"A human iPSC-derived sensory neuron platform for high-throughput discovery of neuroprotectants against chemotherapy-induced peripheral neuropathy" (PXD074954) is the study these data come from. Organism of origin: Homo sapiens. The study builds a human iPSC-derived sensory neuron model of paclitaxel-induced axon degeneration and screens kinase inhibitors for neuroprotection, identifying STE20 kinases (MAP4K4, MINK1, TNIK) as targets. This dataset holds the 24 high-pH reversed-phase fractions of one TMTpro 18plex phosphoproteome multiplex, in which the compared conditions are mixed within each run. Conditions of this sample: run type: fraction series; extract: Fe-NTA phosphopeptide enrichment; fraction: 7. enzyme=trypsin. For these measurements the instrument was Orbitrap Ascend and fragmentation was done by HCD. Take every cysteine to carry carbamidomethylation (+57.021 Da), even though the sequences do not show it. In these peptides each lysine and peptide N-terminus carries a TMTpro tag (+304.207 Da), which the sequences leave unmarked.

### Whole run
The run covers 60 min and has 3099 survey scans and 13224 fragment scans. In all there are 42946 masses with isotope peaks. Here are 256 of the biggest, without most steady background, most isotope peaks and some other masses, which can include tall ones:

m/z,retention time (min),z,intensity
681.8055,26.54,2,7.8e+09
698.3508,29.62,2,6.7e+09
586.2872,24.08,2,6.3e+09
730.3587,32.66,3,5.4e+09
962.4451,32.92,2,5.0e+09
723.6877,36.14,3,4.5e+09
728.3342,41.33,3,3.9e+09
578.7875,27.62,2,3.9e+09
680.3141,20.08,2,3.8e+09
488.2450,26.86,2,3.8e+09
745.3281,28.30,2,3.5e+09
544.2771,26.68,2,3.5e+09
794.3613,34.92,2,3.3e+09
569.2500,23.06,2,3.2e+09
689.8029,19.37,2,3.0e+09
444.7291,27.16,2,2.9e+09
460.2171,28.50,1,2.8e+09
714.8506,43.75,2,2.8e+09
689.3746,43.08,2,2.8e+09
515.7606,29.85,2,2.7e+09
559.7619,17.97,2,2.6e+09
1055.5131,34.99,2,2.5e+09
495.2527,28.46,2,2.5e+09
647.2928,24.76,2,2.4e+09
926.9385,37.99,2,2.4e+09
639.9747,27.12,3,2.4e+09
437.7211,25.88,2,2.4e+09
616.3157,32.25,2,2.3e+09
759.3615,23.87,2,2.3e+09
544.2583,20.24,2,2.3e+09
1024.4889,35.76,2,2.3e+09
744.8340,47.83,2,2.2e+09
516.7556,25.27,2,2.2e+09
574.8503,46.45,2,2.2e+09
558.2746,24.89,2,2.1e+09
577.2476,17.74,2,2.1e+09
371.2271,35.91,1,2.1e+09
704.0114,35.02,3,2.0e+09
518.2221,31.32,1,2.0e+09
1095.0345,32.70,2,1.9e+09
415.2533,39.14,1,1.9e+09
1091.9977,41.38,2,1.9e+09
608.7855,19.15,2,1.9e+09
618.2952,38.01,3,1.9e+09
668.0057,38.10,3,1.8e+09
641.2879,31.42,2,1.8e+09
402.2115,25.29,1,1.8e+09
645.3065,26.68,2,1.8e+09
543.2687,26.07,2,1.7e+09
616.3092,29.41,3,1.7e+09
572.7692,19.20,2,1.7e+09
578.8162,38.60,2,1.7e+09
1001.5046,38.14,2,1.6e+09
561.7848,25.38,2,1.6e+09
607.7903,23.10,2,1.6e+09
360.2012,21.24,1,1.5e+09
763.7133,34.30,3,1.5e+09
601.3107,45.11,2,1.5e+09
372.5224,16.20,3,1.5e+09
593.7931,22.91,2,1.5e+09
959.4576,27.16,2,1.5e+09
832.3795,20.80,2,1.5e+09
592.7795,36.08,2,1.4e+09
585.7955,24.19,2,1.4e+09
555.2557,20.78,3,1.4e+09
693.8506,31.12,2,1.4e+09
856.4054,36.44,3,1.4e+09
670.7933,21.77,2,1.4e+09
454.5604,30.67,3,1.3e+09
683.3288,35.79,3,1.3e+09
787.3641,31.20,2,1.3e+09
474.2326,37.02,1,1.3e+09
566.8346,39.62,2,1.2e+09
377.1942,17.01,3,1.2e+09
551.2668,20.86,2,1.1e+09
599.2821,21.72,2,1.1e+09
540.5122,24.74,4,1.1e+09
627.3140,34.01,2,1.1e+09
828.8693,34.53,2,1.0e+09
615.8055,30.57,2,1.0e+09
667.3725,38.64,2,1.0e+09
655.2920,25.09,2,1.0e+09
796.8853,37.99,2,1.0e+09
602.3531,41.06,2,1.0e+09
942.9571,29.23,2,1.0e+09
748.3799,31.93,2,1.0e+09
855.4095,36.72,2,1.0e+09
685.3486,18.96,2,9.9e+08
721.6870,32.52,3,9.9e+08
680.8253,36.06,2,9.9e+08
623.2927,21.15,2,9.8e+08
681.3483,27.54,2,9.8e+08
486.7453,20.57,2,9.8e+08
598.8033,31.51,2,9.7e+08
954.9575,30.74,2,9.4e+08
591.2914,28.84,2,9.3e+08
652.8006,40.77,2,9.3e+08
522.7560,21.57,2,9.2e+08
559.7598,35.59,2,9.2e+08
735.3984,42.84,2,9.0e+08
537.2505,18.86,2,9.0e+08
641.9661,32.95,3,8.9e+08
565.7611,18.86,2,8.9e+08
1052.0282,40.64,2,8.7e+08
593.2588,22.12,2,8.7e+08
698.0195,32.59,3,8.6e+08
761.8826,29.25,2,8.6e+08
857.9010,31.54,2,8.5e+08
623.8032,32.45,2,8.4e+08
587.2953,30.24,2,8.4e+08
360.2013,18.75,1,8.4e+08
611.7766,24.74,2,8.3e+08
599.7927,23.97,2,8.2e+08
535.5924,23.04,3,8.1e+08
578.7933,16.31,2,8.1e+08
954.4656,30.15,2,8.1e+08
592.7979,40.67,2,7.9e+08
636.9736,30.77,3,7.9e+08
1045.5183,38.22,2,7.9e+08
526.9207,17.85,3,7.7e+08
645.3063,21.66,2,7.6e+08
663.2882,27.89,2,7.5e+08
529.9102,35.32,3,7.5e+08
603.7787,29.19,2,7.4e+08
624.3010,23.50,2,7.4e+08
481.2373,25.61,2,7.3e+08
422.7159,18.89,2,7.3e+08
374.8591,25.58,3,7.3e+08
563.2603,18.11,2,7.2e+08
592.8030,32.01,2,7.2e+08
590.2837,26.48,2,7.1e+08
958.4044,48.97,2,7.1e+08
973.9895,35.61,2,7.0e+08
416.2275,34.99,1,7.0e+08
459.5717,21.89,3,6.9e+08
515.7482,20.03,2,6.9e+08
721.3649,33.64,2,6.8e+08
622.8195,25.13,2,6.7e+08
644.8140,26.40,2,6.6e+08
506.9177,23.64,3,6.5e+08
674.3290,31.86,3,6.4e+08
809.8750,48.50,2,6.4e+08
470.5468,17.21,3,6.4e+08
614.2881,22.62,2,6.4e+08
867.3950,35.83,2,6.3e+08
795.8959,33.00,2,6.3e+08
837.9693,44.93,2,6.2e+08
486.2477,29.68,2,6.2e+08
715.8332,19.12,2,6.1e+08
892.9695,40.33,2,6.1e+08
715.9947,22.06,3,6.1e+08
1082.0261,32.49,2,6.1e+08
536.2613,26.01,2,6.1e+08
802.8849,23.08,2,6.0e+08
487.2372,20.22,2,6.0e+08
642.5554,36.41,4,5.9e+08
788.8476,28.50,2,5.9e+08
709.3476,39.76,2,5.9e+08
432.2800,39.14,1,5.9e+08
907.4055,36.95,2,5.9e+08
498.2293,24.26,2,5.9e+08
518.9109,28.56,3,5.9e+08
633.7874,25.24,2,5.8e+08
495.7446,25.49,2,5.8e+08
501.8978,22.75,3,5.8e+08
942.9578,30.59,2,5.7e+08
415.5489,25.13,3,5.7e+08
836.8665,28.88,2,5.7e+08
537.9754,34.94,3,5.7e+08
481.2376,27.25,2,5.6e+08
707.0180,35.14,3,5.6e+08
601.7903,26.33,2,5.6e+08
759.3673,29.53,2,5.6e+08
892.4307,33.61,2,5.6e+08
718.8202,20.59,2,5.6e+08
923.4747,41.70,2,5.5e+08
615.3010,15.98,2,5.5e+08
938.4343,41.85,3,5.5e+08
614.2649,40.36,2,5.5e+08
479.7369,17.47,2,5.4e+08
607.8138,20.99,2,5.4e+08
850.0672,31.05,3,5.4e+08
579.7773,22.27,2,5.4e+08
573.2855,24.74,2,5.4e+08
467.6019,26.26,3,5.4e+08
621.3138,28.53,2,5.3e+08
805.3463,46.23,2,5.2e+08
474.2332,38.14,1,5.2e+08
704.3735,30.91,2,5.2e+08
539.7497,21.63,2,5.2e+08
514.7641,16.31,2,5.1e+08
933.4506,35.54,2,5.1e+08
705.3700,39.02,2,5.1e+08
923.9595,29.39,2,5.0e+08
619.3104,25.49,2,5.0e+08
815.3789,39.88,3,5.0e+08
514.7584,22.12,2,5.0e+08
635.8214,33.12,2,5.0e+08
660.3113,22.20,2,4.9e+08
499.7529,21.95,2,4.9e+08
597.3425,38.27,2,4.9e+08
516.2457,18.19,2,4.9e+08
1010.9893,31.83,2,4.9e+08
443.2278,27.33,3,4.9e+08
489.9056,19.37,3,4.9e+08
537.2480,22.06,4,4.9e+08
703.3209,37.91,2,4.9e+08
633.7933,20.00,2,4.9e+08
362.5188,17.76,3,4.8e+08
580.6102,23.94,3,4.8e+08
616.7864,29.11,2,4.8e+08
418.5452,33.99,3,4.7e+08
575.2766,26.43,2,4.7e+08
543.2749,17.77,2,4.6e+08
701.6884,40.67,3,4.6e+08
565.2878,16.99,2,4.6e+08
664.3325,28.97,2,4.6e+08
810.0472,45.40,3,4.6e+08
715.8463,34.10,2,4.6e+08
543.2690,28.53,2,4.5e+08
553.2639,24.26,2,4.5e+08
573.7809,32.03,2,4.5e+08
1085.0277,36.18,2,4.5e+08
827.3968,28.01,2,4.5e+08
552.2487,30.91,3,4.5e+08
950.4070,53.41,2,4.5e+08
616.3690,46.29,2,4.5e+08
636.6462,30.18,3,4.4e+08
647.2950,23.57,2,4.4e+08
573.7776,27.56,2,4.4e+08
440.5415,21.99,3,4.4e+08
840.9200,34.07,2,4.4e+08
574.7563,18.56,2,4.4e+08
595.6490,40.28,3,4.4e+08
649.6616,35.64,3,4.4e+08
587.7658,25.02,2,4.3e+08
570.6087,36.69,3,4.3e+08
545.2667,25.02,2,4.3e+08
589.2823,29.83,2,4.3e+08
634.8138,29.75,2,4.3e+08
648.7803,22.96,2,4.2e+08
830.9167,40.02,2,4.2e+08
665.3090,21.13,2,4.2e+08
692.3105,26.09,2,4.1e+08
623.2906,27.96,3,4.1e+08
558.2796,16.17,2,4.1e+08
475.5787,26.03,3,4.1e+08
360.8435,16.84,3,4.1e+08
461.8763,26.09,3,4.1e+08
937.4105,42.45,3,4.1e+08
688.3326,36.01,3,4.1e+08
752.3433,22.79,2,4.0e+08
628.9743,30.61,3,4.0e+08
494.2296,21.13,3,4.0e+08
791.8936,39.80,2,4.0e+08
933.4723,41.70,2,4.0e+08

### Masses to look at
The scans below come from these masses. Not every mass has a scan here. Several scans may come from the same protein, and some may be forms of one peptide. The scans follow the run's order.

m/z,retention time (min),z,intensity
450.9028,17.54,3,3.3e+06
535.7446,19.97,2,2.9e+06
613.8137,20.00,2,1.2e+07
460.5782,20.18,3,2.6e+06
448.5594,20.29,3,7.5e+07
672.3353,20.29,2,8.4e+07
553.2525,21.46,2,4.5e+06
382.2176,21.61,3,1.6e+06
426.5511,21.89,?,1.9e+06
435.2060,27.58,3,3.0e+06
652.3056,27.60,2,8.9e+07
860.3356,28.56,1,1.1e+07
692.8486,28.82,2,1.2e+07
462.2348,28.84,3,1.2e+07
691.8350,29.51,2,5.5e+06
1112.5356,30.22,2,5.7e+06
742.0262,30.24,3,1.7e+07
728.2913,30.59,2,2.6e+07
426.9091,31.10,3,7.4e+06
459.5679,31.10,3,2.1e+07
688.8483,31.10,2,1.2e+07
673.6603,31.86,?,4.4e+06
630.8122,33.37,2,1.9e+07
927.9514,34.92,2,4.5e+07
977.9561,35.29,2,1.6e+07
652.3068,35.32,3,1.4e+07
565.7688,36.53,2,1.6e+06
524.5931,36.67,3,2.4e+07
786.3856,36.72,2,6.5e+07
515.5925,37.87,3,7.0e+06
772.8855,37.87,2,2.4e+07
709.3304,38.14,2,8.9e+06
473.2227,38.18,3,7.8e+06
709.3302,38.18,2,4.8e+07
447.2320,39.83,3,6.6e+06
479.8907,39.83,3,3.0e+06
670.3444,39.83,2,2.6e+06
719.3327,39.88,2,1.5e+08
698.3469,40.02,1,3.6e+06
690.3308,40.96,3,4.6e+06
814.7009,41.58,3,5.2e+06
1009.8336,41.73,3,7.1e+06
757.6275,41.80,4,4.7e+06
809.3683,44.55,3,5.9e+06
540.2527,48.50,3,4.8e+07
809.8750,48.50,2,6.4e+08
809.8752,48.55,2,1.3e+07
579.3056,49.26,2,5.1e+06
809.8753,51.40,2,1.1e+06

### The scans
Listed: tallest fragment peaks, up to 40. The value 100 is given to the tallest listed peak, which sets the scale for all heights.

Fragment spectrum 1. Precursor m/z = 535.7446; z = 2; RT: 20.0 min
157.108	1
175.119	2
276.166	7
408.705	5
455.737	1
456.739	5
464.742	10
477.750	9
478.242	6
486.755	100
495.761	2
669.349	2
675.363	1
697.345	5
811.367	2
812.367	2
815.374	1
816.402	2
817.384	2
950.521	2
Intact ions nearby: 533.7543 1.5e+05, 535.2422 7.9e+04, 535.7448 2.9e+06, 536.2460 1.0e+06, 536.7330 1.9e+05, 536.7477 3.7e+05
Peak identities: nothing assigned
Top hit: not identified

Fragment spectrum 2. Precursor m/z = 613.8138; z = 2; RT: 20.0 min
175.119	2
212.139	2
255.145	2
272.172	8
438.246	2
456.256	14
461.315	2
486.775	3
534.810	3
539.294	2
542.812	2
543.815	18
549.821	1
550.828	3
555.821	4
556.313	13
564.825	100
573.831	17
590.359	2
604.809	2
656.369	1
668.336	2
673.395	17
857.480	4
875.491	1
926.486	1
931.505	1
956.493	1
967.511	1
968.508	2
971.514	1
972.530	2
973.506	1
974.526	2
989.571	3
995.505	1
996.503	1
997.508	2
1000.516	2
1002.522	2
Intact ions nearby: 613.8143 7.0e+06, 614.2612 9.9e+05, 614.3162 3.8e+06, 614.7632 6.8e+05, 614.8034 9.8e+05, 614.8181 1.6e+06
Peak identities: nothing assigned
Top hit: unknown

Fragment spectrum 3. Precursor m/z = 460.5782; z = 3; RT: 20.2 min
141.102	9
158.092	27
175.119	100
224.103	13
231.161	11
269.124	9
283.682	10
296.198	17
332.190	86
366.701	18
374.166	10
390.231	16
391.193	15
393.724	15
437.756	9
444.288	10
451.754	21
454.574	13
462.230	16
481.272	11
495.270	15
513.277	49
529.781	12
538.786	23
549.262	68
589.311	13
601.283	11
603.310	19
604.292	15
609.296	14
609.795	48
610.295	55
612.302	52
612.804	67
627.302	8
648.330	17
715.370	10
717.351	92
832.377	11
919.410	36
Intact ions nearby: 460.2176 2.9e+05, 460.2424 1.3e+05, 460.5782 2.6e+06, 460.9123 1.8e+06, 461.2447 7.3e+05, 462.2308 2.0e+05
Peak identities:
y1 +R	175.119
y3 +SE	391.193
y4 +A	462.230
y5 +S	549.262
y6 +V	648.330
y7 +S(-h2o)	717.351
y8 +D	832.377
y9 +S	919.410
b1^2+ +R	231.161
b3^2+ +SD	332.190
b4^2+ +S(-h2o)	366.701
b7^2+ +VSA	495.270
b8^2+ +S	538.786
b9^2+ +E	603.310
y1-NH3	158.092
y3-NH3	374.166
b4-NH3	715.370
b8-H2O^2+	529.781
prec-H2O^3+	454.574
Top hit: RSDS(-h2o)VSASER [probable]

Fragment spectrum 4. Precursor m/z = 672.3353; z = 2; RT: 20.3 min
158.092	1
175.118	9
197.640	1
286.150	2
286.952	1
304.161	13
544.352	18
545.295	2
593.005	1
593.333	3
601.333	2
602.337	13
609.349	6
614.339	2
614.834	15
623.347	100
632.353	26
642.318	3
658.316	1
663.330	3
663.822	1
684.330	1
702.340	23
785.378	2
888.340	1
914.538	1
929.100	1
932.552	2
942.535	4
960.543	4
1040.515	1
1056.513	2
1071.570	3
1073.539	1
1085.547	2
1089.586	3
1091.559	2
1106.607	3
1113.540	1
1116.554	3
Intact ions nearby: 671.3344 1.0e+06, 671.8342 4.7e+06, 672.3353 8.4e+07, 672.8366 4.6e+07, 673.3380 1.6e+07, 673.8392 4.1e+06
Peak identities:
y1 +R	175.118
y2 +E	304.161
y6	702.340
b6	1040.515
y1-NH3	158.092
y2-H2O	286.150
y6-H2O	684.330
y7-H3PO4	785.378
b2-H3PO4	544.352
b6-H3PO4	942.535
b7-H3PO4	1071.570
a2	614.339
prec-H3PO4^2+	623.347
prec-H2O^2+	663.330
prec-NH3^2+	663.822
Top hit: RT(ph)PTAEER [secure]

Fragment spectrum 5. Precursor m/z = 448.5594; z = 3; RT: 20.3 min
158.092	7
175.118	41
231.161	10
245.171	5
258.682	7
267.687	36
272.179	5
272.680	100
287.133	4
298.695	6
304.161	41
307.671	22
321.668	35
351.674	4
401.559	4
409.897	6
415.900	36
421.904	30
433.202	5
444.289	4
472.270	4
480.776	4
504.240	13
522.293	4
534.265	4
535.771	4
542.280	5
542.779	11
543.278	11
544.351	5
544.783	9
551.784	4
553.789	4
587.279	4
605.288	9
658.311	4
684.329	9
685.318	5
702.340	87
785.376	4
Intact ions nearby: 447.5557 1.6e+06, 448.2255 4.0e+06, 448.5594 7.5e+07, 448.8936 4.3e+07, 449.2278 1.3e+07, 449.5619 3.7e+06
Same neutral mass as scan 4, at another charge and at about the same time. Shared peaks include scan 4's y1, y2 and y6.
Peak identities:
y1 +R	175.118
y2 +E	304.161
y3 +E	433.202
y4 +A	504.240
y5 +T	605.288
y6 +P	702.340
y6^2+	351.674
b1^2+ +R	231.161
b2^2+ +T(ph)	321.668
y1-NH3	158.092
y2-NH3	287.133
y5-H2O	587.279
y6-H2O	684.329
y6-NH3	685.318
y7-H3PO4	785.376
b2-H3PO4	544.351
b2-H3PO4^2+	272.680
prec-H3PO4^3+	415.900
Top hit: RT(ph)PTAEER [secure]

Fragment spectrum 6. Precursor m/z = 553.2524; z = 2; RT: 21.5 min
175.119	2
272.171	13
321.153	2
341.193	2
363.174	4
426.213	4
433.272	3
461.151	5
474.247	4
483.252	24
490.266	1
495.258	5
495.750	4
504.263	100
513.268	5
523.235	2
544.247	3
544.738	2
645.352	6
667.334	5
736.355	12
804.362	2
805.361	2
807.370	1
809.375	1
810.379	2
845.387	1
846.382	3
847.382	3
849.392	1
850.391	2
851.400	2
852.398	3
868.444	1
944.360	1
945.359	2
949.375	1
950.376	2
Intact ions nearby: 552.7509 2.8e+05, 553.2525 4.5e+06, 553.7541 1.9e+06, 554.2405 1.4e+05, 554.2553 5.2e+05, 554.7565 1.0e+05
Peak identities: nothing assigned
Top hit: no reliable match

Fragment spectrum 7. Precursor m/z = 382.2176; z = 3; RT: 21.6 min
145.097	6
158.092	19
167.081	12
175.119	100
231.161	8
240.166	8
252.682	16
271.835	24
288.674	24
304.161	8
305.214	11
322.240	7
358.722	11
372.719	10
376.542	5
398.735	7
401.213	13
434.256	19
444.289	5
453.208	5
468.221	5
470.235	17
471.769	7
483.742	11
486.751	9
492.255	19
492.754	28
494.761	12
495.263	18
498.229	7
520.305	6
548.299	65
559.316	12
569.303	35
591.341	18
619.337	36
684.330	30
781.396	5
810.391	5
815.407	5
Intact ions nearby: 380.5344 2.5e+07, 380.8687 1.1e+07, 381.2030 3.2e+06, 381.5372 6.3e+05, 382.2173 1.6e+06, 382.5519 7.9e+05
Peak identities:
y1 +R	175.119
y2 +E	304.161
y3 +P	401.213
y5 +AP	569.303
b2^2+ +DR	288.674
b4^2+ +AP	372.719
y1-NH3	158.092
b2-NH3	559.316
prec-NH3^3+	376.542
whole tag	305.214
Top hit: DRAPPER [probable]

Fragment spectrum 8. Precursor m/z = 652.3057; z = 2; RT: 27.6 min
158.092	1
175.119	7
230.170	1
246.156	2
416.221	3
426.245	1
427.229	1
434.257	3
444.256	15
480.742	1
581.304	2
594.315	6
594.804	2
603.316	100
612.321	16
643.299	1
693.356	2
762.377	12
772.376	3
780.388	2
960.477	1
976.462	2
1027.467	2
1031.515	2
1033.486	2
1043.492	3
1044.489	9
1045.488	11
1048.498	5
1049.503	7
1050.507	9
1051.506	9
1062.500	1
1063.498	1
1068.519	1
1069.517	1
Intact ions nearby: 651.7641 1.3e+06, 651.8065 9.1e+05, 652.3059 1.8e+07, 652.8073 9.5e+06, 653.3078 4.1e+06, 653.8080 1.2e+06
Peak identities:
y1 +R	175.119
y2 +A	246.156
y4 +PT	444.256
b1 +E	434.257
b3 +CV	693.356
y1-NH3	158.092
y4-H2O	426.245
y4-NH3	427.229
y7-H3PO4	772.376
b4-H3PO4	762.377
b6-H3PO4	960.477
b7-H3PO4	1031.515
prec-H3PO4^2+	603.316
prec-H2O^2+	643.299
Top hit: ECVS(ph)PTAR [secure]

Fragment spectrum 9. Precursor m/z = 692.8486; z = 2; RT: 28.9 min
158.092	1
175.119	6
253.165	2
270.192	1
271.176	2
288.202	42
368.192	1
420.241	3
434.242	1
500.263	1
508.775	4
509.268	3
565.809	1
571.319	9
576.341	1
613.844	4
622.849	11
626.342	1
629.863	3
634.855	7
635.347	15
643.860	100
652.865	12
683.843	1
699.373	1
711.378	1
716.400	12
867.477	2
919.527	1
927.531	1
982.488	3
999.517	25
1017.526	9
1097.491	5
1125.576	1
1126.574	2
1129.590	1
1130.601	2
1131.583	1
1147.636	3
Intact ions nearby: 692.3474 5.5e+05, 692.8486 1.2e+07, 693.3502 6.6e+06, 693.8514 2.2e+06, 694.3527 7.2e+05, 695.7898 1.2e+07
Peak identities:
y1 +R	175.119
y2 +L	288.202
y5 +PAD	571.319
b1 +D	420.241
b2 +R	576.341
b7	1097.491
y1-NH3	158.092
y2-H2O	270.192
y2-NH3	271.176
y7-H3PO4	711.378
y8-H3PO4	867.477
y8-H3PO4^2+	434.242
b4-H3PO4	716.400
b7-H3PO4	999.517
b7-H3PO4^2+	500.263
prec-H3PO4^2+	643.860
prec-H2O^2+	683.843
Top hit: DRAS(ph)PADLR [secure]

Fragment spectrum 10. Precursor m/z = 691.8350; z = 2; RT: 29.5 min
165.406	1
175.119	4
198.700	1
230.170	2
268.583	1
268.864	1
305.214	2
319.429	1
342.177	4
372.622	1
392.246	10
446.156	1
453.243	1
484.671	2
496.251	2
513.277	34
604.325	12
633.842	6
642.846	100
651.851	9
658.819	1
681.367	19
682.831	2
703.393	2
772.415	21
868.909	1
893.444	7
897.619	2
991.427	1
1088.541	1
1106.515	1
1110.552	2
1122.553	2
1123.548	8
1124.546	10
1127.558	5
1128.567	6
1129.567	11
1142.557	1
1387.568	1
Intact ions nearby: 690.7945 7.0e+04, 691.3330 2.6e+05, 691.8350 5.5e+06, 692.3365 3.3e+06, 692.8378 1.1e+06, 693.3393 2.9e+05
Peak identities:
y1 +R	175.119
y5	513.277
y9	991.427
b1 +S	392.246
b3 +PD	604.325
b4 +V	703.393
y3-NH3	342.177
y5-NH3	496.251
y7-H3PO4	681.367
y9-H3PO4	893.444
b5-H3PO4	772.415
prec-H3PO4^2+	642.846
prec-H2O^2+	682.831
whole tag	305.214
Top hit: SPDVS(ph)PGPSR [favoured]

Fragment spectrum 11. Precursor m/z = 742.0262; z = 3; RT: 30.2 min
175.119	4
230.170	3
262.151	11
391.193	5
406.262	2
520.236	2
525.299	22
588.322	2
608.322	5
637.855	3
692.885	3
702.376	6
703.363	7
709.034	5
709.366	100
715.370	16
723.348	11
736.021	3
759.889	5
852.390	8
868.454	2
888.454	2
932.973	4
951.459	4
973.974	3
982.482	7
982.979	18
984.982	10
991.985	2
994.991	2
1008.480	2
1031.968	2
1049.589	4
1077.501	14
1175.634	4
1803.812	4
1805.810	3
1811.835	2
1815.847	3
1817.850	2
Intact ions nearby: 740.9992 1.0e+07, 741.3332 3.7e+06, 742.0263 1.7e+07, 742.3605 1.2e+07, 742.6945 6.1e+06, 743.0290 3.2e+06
Peak identities:
y1 +R	175.119
y2 +S	262.151
y3 +E	391.193
y4 +E	520.236
y6 +PK	1049.589
y6^2+	525.299
b1 +T	406.262
b3 +SD	608.322
b4 +D	723.348
b5 +E	852.390
b6 +V	951.459
b7 +G	1008.480
y8-H3PO4	1175.634
y8-H3PO4^2+	588.322
y9-H3PO4^2+	637.855
y10-H3PO4^2+	702.376
y11-H3PO4^2+	759.889
b8-H3PO4	1077.501
b11-H3PO4^2+	868.454
b12-H3PO4^2+	932.973
prec-H3PO4^3+	709.366
prec-H2O^3+	736.021
Top hit: TSDDEVGS(ph)PKEESR [secure]

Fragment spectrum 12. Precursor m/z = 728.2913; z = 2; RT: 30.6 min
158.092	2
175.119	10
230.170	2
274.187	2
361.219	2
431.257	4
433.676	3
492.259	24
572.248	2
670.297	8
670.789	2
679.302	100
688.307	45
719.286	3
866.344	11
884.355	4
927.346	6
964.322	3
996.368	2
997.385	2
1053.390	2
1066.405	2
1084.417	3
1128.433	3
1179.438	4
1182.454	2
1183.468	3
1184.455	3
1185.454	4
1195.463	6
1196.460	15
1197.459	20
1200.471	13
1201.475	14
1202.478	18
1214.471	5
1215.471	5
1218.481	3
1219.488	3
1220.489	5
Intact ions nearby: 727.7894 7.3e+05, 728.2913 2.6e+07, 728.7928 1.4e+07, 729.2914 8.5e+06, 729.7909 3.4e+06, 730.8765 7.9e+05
Peak identities:
y1 +R	175.119
y2 +V	274.187
y3 +S	361.219
y4 +M	492.259
y7 +CCD	927.346
b5	964.322
y1-NH3	158.092
y8-H3PO4	996.368
b2-H3PO4	431.257
b5-H3PO4	866.344
b6-H3PO4	997.385
b7-H3PO4	1084.417
prec-H3PO4^2+	679.302
prec-H2O^2+	719.286
Top hit: GS(ph)CCDMSVR [secure]

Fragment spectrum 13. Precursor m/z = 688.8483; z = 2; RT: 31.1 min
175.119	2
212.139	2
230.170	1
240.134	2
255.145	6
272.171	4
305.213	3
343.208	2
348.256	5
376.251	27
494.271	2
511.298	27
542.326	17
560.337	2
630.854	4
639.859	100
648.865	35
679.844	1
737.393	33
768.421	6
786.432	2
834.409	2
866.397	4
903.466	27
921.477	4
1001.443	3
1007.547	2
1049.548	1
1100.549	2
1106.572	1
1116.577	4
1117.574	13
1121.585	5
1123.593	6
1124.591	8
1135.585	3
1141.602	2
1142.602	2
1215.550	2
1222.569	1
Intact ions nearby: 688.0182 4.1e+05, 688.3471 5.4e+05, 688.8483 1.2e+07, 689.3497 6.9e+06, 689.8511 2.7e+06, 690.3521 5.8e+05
Peak identities:
y1 +R	175.119
y2 +P	272.171
y3 +A	343.208
y5 +PA	511.298
y7 +PE	737.393
y9 +PS(ph)	1001.443
b1 +A	376.251
b5	866.397
y2-NH3	255.145
y5-NH3	494.271
y9-H3PO4	903.466
b3-H3PO4	542.326
b5-H3PO4	768.421
b8-H3PO4	1007.547
a1	348.256
prec-H3PO4^2+	639.859
prec-H2O^2+	679.844
internal-PAA	240.134
whole tag	305.213
Top hit: APS(ph)PEPAAPR [secure]

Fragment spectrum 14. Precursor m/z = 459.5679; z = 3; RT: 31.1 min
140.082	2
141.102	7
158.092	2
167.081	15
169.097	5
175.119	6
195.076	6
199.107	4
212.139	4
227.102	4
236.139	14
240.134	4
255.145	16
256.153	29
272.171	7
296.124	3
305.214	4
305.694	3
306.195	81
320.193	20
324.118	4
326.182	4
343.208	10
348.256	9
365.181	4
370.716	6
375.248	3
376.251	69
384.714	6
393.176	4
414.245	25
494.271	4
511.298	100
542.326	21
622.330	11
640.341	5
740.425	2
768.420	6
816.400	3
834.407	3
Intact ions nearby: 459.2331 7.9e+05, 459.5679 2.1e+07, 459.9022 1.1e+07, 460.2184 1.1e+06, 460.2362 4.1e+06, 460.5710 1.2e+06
Same neutral mass as scan 13, at another charge and at about the same time. Recurring here: scan 13's b1, y1, y2, y3 and y5.
Peak identities:
y1 +R	175.119
y2 +P	272.171
y3 +A	343.208
y4 +A	414.245
y5 +P	511.298
y5^2+	256.153
y6 +E	640.341
b1 +A	376.251
y1-NH3	158.092
y2-NH3	255.145
y3-NH3	326.182
y5-NH3	494.271
y6-H2O	622.330
b3-H3PO4	542.326
b5-H3PO4	768.420
a1	348.256
internal-PA-CO	141.102
internal-PA	169.097
internal-PE-CO	199.107
internal-PE	227.102
internal-PAA	240.134
whole tag	305.214
Top hit: APS(ph)PEPAAPR [secure]

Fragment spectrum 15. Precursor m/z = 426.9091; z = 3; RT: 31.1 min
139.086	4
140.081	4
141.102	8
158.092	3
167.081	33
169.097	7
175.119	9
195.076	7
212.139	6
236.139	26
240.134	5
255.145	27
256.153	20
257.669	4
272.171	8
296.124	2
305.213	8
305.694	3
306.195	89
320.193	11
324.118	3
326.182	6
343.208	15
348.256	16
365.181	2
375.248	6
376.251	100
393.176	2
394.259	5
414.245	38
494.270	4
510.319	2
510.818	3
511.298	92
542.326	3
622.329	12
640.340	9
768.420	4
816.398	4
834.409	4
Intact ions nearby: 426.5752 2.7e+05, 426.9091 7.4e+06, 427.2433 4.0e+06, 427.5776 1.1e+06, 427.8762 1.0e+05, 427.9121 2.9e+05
Compared with scan 14, this peptide measures about 97.98 Da lighter. Shared peaks include that scan's b1, y1, y2, y3, y4, y5, y5^2+ and y6.
Peak identities:
y1 +R	175.119
y2 +P	272.171
y3 +A	343.208
y4 +A	414.245
y5 +P	511.298
y5^2+	256.153
y6 +E	640.340
b1 +A	376.251
b3 +PS(-h2o)	542.326
b5 +PE	768.420
y1-NH3	158.092
y2-NH3	255.145
y3-NH3	326.182
y5-NH3	494.270
y6-H2O	622.329
a1	348.256
internal-PS(-h2o)-CO	139.086
internal-PA-CO	141.102
internal-PS(-h2o)	167.081
internal-PA	169.097
internal-PAA	240.134
internal-S(-h2o)PE	296.124
internal-PS(-h2o)PE	393.176
whole tag	305.213
Top hit: APS(-h2o)PEPAAPR [probable]

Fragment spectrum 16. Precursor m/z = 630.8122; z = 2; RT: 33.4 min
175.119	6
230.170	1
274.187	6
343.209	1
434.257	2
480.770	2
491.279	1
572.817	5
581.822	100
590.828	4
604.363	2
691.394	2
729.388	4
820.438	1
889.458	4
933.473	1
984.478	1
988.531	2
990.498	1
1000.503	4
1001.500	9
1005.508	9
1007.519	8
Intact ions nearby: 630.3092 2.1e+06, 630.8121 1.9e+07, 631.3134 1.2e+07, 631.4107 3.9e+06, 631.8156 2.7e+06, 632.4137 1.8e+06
Peak identities:
y1 +R	175.119
y2 +V	274.187
b1 +E	434.257
b2 +G	491.279
b3 +L	604.363
b4 +S	691.394
b5 +E	820.438
y3-H3PO4	343.209
y7-H3PO4	729.388
b6-H3PO4	889.458
b7-H3PO4	988.531
prec-H3PO4^2+	581.822
Top hit: EGLSES(ph)VR [secure]

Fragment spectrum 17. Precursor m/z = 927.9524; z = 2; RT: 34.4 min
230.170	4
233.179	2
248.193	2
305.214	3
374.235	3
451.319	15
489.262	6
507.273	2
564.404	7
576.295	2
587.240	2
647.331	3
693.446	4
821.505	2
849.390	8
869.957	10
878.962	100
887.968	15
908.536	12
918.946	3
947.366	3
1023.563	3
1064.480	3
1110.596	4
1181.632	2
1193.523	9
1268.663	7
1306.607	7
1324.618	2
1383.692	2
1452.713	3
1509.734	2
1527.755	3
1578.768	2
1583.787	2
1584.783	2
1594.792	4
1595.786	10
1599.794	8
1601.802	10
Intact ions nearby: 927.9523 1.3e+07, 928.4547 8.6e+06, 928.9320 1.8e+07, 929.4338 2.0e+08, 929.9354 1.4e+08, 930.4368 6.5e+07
Peak identities:
y1 +K	451.319
y2 +I	564.404
y3 +E	693.446
y4 +Q	821.505
y5 +S	908.536
y6 +D	1023.563
y7 +S	1110.596
y8 +A	1181.632
y9 +S	1268.663
y10 +D	1383.692
b2 +S(ph)D	587.240
b6	947.366
b2-H3PO4	489.262
b3-H3PO4	576.295
b4-H3PO4	647.331
b6-H3PO4	849.390
b8-H3PO4	1064.480
b9-H3PO4	1193.523
b10-H3PO4	1306.607
prec-H3PO4^2+	878.962
prec-H2O^2+	918.946
whole tag	305.214
Top hit: S(ph)DSASDSQEIK [secure]

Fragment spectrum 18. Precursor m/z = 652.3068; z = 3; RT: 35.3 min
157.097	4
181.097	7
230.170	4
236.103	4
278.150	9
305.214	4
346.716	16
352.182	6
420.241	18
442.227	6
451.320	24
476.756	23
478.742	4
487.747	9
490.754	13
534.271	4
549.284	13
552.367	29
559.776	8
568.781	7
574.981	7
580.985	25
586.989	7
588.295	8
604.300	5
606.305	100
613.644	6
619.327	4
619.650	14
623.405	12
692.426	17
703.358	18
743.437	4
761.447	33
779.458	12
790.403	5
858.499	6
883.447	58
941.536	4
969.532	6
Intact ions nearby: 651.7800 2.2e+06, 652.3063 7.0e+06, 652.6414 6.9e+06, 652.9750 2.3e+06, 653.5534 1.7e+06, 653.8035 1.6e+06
Peak identities:
y1 +K	451.320
y2 +T	552.367
y3 +A	623.405
y4 +S(ph)	790.403
y6^2+ +PS	487.747
b1 +D	420.241
b2 +E	549.284
b3 +G	606.305
b4 +P	703.358
y4-H3PO4	692.426
y4-H3PO4^2+	346.716
y5-H3PO4	779.458
y6-H2O^2+	478.742
b3-H2O	588.295
b6-H3PO4	883.447
prec-H3PO4^3+	619.650
whole tag	305.214
Top hit: DEGPPT(ph)PSS(ph)ATK [secure]

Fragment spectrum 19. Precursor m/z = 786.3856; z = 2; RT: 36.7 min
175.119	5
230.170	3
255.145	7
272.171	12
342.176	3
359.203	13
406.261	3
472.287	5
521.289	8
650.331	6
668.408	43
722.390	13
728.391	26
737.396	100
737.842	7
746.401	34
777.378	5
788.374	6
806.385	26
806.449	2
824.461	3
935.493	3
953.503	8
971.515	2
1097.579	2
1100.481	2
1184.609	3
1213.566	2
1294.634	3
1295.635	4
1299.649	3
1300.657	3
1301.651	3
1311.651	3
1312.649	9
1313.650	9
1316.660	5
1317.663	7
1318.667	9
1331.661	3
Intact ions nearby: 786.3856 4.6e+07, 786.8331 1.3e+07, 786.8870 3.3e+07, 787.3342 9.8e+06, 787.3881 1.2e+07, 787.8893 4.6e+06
Peak identities:
y1 +R	175.119
y2 +P	272.171
y3 +S	359.203
y4 +L	472.287
y6 +PV	668.408
b1 +T	406.261
b2 +D	521.289
b3 +E	650.331
b7	1100.481
b8 +L	1213.566
y2-NH3	255.145
y3-NH3	342.176
y8-H3PO4	824.461
y9-H3PO4	953.503
b5-H3PO4	806.385
prec-H3PO4^2+	737.396
prec-H2O^2+	777.378
Top hit: TDESS(ph)PVLSPR [probable] / TDES(ph)SPVLSPR [outside chance]

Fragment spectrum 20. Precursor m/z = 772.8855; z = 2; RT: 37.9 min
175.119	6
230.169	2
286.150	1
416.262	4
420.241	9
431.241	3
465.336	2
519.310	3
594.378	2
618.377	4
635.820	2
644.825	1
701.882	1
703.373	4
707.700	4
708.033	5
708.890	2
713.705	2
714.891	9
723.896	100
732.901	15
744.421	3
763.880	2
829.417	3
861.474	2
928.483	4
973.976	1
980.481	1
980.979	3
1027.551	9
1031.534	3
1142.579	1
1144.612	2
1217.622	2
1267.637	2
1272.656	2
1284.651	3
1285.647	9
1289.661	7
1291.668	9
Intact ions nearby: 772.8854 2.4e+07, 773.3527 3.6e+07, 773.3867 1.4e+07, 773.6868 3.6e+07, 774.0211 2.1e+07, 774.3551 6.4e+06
Peak identities:
y1 +R	175.119
y3 +LQ	416.262
y6 +GTE	703.373
b1 +D	420.241
b2 +V	519.310
b3 +V	618.377
y2-NH3	286.150
y8-H3PO4	829.417
y9-H3PO4	928.483
y10-H3PO4	1027.551
b5-H3PO4	744.421
b8-H3PO4	1031.534
b9-H3PO4	1144.612
prec-H3PO4^2+	723.896
prec-H2O^2+	763.880
Top hit: DVVGS(ph)GTELQR [secure]

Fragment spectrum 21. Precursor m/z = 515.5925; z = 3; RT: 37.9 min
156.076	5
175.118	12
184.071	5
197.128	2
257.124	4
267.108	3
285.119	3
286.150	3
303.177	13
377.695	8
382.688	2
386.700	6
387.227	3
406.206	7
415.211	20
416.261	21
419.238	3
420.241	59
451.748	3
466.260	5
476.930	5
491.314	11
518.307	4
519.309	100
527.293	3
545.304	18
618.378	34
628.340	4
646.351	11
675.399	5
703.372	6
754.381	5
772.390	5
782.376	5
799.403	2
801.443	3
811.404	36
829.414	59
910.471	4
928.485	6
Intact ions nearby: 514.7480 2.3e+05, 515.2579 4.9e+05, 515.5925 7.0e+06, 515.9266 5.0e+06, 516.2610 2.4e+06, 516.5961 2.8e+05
The same neutral mass as scan 20, in a different charge state and at about the same time. The peaks in common include scan 20's b1, b2, b3, y1, y3 and y6.
Peak identities:
y1 +R	175.118
y2 +Q	303.177
y3 +L	416.261
y4 +E	545.304
y5 +T	646.351
y6 +G	703.372
b1 +D	420.241
b2 +V	519.309
b3 +V	618.378
b4 +G	675.399
y2-NH3	286.150
y4-H2O	527.293
y5-H2O	628.340
y7-H3PO4	772.390
y7-H3PO4^2+	386.700
y8-H3PO4	829.414
y8-H3PO4^2+	415.211
y9-H3PO4	928.485
b6-H3PO4	801.443
a2	491.314
Top hit: DVVGS(ph)GTELQR [secure]

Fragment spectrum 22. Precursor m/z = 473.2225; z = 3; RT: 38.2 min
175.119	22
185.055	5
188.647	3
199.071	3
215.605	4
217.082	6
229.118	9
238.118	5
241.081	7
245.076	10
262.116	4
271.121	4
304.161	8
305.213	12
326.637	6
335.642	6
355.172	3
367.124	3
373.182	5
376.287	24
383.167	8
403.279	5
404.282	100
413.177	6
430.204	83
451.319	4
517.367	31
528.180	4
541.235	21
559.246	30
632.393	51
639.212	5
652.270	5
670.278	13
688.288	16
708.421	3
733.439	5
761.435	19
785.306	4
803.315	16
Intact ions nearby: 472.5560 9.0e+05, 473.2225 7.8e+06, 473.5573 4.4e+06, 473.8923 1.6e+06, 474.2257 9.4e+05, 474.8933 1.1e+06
Peak identities:
y1 +R	175.119
y2 +E	304.161
y4 +GS(ph)	528.180
b1 +V	404.282
b2 +L	517.367
b3 +D	632.393
b4 +E	761.435
y3-H3PO4	373.182
y4-H3PO4	430.204
y4-H3PO4^2+	215.605
y5-H3PO4	559.246
y5-H2O	639.212
y6-H3PO4	688.288
y7-H3PO4	803.315
a1	376.287
a4	733.439
internal-DE-CO	217.082
internal-LD	229.118
internal-DE	245.076
whole tag	305.213
Top hit: VLDEEGS(ph)ER [secure]

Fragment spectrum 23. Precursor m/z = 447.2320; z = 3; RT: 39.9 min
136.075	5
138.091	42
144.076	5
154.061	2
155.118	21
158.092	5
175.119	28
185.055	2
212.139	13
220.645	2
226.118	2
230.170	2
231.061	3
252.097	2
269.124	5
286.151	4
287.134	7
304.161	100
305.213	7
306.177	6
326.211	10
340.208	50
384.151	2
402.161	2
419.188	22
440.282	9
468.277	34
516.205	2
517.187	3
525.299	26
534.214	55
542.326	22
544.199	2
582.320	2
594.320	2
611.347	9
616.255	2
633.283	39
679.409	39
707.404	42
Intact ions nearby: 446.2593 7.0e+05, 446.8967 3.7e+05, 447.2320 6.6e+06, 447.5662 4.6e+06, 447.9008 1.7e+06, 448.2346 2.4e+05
Peak identities:
y1 +R	175.119
y2 +E	304.161
y3 +D	419.188
y4 +D	534.214
y5 +V	633.283
b1 +Y	468.277
b2 +G	525.299
b3 +S(-h2o)	594.320
b4 +I	707.404
y1-NH3	158.092
y2-H2O	286.151
y2-NH3	287.134
y3-NH3	402.161
y4-H2O	516.205
y4-NH3	517.187
y5-NH3	616.255
a1	440.282
a4	679.409
internal-DD	231.061
Y immonium	136.075
whole tag	305.213
Top hit: YGS(-h2o)IVDDER [probable]

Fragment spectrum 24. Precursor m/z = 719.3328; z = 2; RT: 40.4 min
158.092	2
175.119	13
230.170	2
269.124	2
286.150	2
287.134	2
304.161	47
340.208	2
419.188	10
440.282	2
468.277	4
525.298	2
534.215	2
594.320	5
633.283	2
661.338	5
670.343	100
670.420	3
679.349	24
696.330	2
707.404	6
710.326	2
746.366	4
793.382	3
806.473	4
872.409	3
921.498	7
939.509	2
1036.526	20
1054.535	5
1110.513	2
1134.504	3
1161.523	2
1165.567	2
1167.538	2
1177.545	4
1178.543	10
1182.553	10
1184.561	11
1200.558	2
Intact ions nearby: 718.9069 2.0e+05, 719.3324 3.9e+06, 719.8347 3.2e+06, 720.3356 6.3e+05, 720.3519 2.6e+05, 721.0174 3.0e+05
Relative to scan 23, this peptide measures about 97.98 Da heavier. Shared peaks include that scan's b1, b2, y1, y2, y3, y4 and y5.
Peak identities:
y1 +R	175.119
y2 +E	304.161
y3 +D	419.188
y4 +D	534.215
y5 +V	633.283
y6 +I	746.366
b1 +Y	468.277
b2 +G	525.298
b7	1134.504
y1-NH3	158.092
y2-H2O	286.150
y2-NH3	287.134
y8-H3PO4	872.409
b3-H3PO4	594.320
b4-H3PO4	707.404
b5-H3PO4	806.473
b6-H3PO4	921.498
b7-H3PO4	1036.526
b8-H3PO4	1165.567
a1	440.282
prec-H3PO4^2+	670.343
prec-H2O^2+	710.326
Top hit: YGS(ph)IVDDER [secure]

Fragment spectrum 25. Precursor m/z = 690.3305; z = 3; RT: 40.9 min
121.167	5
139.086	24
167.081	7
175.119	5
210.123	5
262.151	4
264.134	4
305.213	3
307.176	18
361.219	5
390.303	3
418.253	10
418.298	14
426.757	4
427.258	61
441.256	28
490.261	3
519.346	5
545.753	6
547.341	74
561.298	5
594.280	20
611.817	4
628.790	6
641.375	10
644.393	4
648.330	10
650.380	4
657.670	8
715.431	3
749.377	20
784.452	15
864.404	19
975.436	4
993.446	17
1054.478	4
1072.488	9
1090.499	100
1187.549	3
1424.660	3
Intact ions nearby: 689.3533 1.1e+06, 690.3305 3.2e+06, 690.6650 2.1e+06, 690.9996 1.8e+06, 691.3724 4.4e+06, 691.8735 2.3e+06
Peak identities:
y1 +R	175.119
y2 +S	262.151
y3 +V	361.219
y4 +E	490.261
y5 +A	561.298
y6 +S	648.330
y7 +T	749.377
y8 +D	864.404
y9 +E	993.446
y10 +P	1090.499
y10^2+	545.753
y11 +P	1187.549
y11^2+	594.280
b1 +L	418.298
b2 +E	547.341
b3 +P	644.393
b4 +A	715.431
y9-H2O	975.436
y10-H2O	1072.488
y12-H3PO4^2+	628.790
y14-H3PO4	1424.660
b5-H3PO4	784.452
a1	390.303
a2	519.346
prec-H3PO4^3+	657.670
whole tag	305.213
Top hit: LEPAS(ph)PPEDTSAEVSR [secure]

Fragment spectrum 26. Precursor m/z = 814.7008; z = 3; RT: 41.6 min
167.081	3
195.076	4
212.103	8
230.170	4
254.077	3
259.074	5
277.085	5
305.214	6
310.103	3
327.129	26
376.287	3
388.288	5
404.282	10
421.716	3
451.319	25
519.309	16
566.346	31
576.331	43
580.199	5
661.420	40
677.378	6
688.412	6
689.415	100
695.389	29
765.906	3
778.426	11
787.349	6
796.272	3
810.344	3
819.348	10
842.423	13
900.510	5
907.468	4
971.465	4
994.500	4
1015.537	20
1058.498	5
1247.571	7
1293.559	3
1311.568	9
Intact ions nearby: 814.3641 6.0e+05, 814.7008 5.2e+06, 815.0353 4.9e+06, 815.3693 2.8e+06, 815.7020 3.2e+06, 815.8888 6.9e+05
Peak identities:
y1 +K	451.319
y2 +D	566.346
y3 +E	695.389
y4 +M(ox)	842.423
y4^2+	421.716
y5 +E	971.465
y6 +S	1058.498
b1 +V	404.282
b2 +D	519.309
b3 +G	576.331
b4 +I	689.415
b6 +PN	900.510
b7 +D	1015.537
y3-H2O	677.378
y4-CH4SO	778.426
y5-CH4SO	907.468
y6-CH4SO	994.500
a1	376.287
a4	661.420
internal-PN	212.103
internal-EM(ox)-H2O	259.074
internal-EM(ox)	277.085
internal-PND	327.129
whole tag	305.214
Top hit: VDGIPNDSS(ph)DSEM(ox)EDK [uncertain] / VDGIPNDS(ph)SDSEM(ox)EDK [uncertain]

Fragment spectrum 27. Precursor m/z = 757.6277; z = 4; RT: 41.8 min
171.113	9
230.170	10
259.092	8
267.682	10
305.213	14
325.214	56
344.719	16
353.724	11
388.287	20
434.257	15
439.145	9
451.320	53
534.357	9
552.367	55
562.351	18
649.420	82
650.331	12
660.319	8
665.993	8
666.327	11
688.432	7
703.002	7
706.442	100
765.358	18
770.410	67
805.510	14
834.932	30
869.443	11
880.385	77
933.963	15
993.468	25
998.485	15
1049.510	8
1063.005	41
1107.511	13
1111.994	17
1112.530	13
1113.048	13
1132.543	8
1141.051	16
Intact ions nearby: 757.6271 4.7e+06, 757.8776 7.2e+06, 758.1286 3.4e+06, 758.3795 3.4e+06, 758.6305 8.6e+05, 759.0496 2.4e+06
Peak identities:
y1 +K	451.320
y2 +T	552.367
y3 +P	649.420
y3^2+	325.214
y4 +G	706.442
y4^2+	353.724
y5 +V	805.510
b1 +E	434.257
b3 +SE	650.331
b4 +D	765.358
b5 +D	880.385
b6 +L	993.468
b7 +N	1107.511
b8^2+ +K	770.410
b9^2+ +E	834.932
b13^2+	1111.994
y2-H2O	534.357
y2-H2O^2+	267.682
y4-H2O	688.432
y4-H2O^2+	344.719
b10-H3PO4^2+	869.443
b11-H3PO4^2+	933.963
b12-H3PO4^2+	998.485
b13-H3PO4^2+	1063.005
b15-H3PO4^2+	1141.051
internal-EE	259.092
internal-KE	562.351
whole tag	305.213
Top hit: ESEDDLNKES(ph)EEEVGPTK [secure]

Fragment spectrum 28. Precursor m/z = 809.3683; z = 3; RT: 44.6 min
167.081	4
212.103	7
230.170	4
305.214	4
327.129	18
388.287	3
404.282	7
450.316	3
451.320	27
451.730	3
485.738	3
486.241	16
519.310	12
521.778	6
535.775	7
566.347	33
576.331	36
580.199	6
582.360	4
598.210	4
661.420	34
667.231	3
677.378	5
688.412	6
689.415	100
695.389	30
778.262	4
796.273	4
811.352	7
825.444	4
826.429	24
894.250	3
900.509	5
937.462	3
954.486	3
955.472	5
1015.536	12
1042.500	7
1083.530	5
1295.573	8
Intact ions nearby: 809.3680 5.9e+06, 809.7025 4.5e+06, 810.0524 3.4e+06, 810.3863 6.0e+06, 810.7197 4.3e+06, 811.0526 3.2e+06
Peak identities:
y1 +K	451.320
y2 +D	566.347
y3 +E	695.389
y4 +M	826.429
y5 +E	955.472
y6 +S	1042.500
b1 +V	404.282
b2 +D	519.310
b3 +G	576.331
b4 +I	689.415
b6 +PN	900.509
b7 +D	1015.536
y3-H2O	677.378
y5-H2O	937.462
a4	661.420
internal-PN	212.103
internal-PND	327.129
whole tag	305.214
Top hit: VDGIPNDS(ph)SDSEMEDK [uncertain] / VDGIPNDSS(ph)DSEMEDK [uncertain]

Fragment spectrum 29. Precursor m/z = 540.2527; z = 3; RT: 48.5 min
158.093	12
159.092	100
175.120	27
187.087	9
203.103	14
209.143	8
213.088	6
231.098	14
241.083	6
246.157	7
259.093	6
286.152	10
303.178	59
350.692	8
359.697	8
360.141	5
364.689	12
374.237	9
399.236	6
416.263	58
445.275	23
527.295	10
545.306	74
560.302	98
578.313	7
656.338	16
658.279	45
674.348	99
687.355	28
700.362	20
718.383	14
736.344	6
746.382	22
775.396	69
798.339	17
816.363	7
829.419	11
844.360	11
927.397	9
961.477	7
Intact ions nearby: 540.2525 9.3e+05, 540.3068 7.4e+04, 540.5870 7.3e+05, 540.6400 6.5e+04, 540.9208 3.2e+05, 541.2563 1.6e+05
Peak identities:
y1 +R	175.120
y2 +A	246.157
y3 +G	303.178
y4 +L	416.263
y5 +E	545.306
y6 +E	674.348
y7 +T	775.396
y8 +W	961.477
b3 +S(ph)AD	658.279
b4 +W	844.360
y1-NH3	158.093
y3-NH3	286.152
y4-NH3	399.236
y5-H2O	527.295
y6-H2O	656.338
b2-H3PO4	445.275
b3-H3PO4	560.302
b4-H3PO4	746.382
b5-H2O	927.397
a4	816.363
internal-TE-CO	203.103
internal-TE-H2O	213.088
internal-TE	231.098
internal-EE-H2O	241.083
internal-EE	259.093
internal-TEE	360.141
W immonium	159.092
Top hit: S(ph)ADWTEELGAR [secure]

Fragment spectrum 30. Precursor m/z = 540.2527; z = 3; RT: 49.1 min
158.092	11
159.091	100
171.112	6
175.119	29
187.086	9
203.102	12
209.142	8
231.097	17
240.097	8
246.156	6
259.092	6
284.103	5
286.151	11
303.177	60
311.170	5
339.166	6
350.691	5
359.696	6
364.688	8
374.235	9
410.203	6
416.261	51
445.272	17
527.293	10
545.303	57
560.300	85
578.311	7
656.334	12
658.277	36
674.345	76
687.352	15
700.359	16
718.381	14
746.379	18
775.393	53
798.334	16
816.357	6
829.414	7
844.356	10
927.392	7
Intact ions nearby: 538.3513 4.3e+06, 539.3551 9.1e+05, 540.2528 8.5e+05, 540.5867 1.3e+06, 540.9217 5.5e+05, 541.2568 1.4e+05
Same precursor as scan 29. The peaks in common include scan 29's b4, y1, y2, y3, y4, y5, y6 and y7.
Peak identities:
y1 +R	175.119
y2 +A	246.156
y3 +G	303.177
y4 +L	416.261
y5 +E	545.303
y6 +E	674.345
y7 +T	775.393
b3 +S(ph)AD	658.277
b4 +W	844.356
y1-NH3	158.092
y3-NH3	286.151
y5-H2O	527.293
y6-H2O	656.334
b2-H3PO4	445.272
b3-H3PO4	560.300
b4-H3PO4	746.379
b5-H2O	927.392
a4	816.357
internal-LG	171.112
internal-TE-CO	203.102
internal-TE	231.097
internal-EE	259.092
W immonium	159.091
Top hit: S(ph)ADWTEELGAR [secure]

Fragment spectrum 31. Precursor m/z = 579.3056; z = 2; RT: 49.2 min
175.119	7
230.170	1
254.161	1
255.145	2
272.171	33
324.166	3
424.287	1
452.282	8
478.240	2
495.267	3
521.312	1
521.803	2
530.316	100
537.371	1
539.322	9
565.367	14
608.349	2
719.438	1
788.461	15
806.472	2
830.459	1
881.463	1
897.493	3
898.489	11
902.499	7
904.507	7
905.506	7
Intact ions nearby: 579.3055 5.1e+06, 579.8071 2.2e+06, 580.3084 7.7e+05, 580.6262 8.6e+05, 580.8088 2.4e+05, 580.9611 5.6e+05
Peak identities:
y1 +R	175.119
y2 +P	272.171
b1 +F	452.282
b2 +L	565.367
b4 +PG	719.438
y2-H2O	254.161
y2-NH3	255.145
y5-H3PO4	495.267
y6-H3PO4	608.349
b5-H3PO4	788.461
a1	424.287
a2	537.371
prec-H3PO4^2+	530.316
Top hit: FLPGS(ph)PR [secure]

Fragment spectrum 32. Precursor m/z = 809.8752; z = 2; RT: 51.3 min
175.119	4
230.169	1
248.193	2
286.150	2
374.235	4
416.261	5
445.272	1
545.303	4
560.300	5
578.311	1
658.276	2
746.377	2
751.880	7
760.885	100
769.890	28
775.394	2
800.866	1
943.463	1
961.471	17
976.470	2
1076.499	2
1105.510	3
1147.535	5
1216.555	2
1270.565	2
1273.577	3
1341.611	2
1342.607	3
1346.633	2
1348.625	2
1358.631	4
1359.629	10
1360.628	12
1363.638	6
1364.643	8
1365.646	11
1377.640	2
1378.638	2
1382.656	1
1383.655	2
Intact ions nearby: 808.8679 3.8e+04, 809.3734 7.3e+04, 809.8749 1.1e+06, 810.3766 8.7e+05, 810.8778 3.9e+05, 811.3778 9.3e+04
The same neutral mass as scan 29, in a different charge state, but 3 min later. Shared peaks include scan 29's b3, y1, y4, y5, y7 and y8.
Peak identities:
y1 +R	175.119
y4 +LGA	416.261
y5 +E	545.303
y7 +TE	775.394
y8 +W	961.471
y9 +D	1076.499
y10 +A	1147.535
b3 +S(ph)AD	658.276
y3-NH3	286.150
y8-H2O	943.463
b2-H3PO4	445.272
b3-H3PO4	560.300
b4-H3PO4	746.377
b6-H3PO4	976.470
b7-H3PO4	1105.510
prec-H3PO4^2+	760.885
prec-H2O^2+	800.866
Top hit: S(ph)ADWTEELGAR [secure]

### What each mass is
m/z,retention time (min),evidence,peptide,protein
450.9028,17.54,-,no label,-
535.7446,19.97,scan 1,no label,-
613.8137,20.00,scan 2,no label,-
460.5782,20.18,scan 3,RSDS(-h2o)VSASER,HTATSF1
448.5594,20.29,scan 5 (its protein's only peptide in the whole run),RT(ph)PTAEER,FTO (rests on one peptide)
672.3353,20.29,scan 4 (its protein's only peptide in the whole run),RT(ph)PTAEER,FTO (rests on one peptide)
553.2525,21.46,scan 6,no label,-
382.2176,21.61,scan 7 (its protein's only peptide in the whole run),DRAPPER,NXF1 (rests on one peptide)
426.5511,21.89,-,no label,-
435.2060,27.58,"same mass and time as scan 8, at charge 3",ECVS(ph)PTAR,OSBPL5
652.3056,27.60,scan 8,ECVS(ph)PTAR,OSBPL5
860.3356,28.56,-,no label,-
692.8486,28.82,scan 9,DRAS(ph)PADLR,TRIM35
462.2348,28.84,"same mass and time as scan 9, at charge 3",DRAS(ph)PADLR,TRIM35
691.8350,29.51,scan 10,SPDVS(ph)PGPSR (uncertain),"TRIM35, if the peptide is right"
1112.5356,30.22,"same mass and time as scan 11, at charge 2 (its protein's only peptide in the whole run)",TSDDEVGS(ph)PKEESR,AFTPH (rests on one peptide)
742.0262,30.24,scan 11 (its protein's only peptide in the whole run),TSDDEVGS(ph)PKEESR,AFTPH (rests on one peptide)
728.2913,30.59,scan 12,GS(ph)CCDMSVR,PCDH17
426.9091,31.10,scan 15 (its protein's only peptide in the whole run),APS(-h2o)PEPAAPR,BCL3 (rests on one peptide)
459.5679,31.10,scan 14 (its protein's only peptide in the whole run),APS(ph)PEPAAPR,BCL3 (rests on one peptide)
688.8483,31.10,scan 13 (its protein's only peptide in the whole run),APS(ph)PEPAAPR,BCL3 (rests on one peptide)
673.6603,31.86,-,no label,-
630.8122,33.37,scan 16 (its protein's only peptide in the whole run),EGLSES(ph)VR,ULK3 (rests on one peptide)
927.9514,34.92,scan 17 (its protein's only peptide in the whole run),S(ph)DSASDSQEIK,NMT2 (rests on one peptide)
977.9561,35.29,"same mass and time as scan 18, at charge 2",DEGPPT(ph)PSS(ph)ATK,OSBPL5
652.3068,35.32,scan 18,DEGPPT(ph)PSS(ph)ATK,OSBPL5
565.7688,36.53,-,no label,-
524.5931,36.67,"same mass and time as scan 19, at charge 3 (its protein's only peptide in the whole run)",TDESS(ph)PVLSPR (site uncertain),POC5 (rests on one peptide)
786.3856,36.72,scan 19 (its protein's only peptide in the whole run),TDESS(ph)PVLSPR (site uncertain),POC5 (rests on one peptide)
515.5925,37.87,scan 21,DVVGS(ph)GTELQR,BCAS3
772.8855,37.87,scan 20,DVVGS(ph)GTELQR,BCAS3
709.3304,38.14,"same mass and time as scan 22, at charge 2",VLDEEGS(ph)ER,HTATSF1
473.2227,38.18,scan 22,VLDEEGS(ph)ER,HTATSF1
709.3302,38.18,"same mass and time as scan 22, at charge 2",VLDEEGS(ph)ER,HTATSF1
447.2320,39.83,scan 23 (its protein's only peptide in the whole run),YGS(-h2o)IVDDER,IQGAP2 (rests on one peptide)
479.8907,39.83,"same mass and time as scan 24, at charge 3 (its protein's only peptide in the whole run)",YGS(ph)IVDDER,IQGAP2 (rests on one peptide)
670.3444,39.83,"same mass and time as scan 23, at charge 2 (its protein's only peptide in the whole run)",YGS(-h2o)IVDDER,IQGAP2 (rests on one peptide)
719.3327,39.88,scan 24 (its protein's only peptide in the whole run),YGS(ph)IVDDER,IQGAP2 (rests on one peptide)
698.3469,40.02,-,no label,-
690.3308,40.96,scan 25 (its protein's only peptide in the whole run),LEPAS(ph)PPEDTSAEVSR,GTF2IRD1 (rests on one peptide)
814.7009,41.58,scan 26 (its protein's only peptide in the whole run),VDGIPNDSS(ph)DSEM(ox)EDK (site uncertain),YTHDC2 (rests on one peptide)
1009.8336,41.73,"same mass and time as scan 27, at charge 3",ESEDDLNKES(ph)EEEVGPTK,HTATSF1
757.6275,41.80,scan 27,ESEDDLNKES(ph)EEEVGPTK,HTATSF1
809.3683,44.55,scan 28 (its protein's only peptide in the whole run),VDGIPNDS(ph)SDSEMEDK (site uncertain),YTHDC2 (rests on one peptide)
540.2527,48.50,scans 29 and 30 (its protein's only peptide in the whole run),S(ph)ADWTEELGAR,FMN2 (rests on one peptide)
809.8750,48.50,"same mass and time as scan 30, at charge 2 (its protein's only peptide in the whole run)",S(ph)ADWTEELGAR,FMN2 (rests on one peptide)
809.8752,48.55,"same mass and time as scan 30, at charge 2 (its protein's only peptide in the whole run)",S(ph)ADWTEELGAR,FMN2 (rests on one peptide)
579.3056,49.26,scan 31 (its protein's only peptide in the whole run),FLPGS(ph)PR,ITPRIPL2 (rests on one peptide)
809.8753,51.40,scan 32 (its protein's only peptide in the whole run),S(ph)ADWTEELGAR,FMN2 (rests on one peptide)

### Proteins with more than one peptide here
- Scans 3, 22 and 27: 3 peptides of 17S U2 SnRNP complex component HTATSF1 (HTATSF1, O43719). These scans cover residues 384-393, 520-537 and 610-618 of its 755 residues.
- Scans 8 and 18: 2 peptides of Oxysterol-binding protein-related protein 5 (OSBPL5, Q9H0X9). These scans cover residues 59-70 and 85-92 of its 879 residues.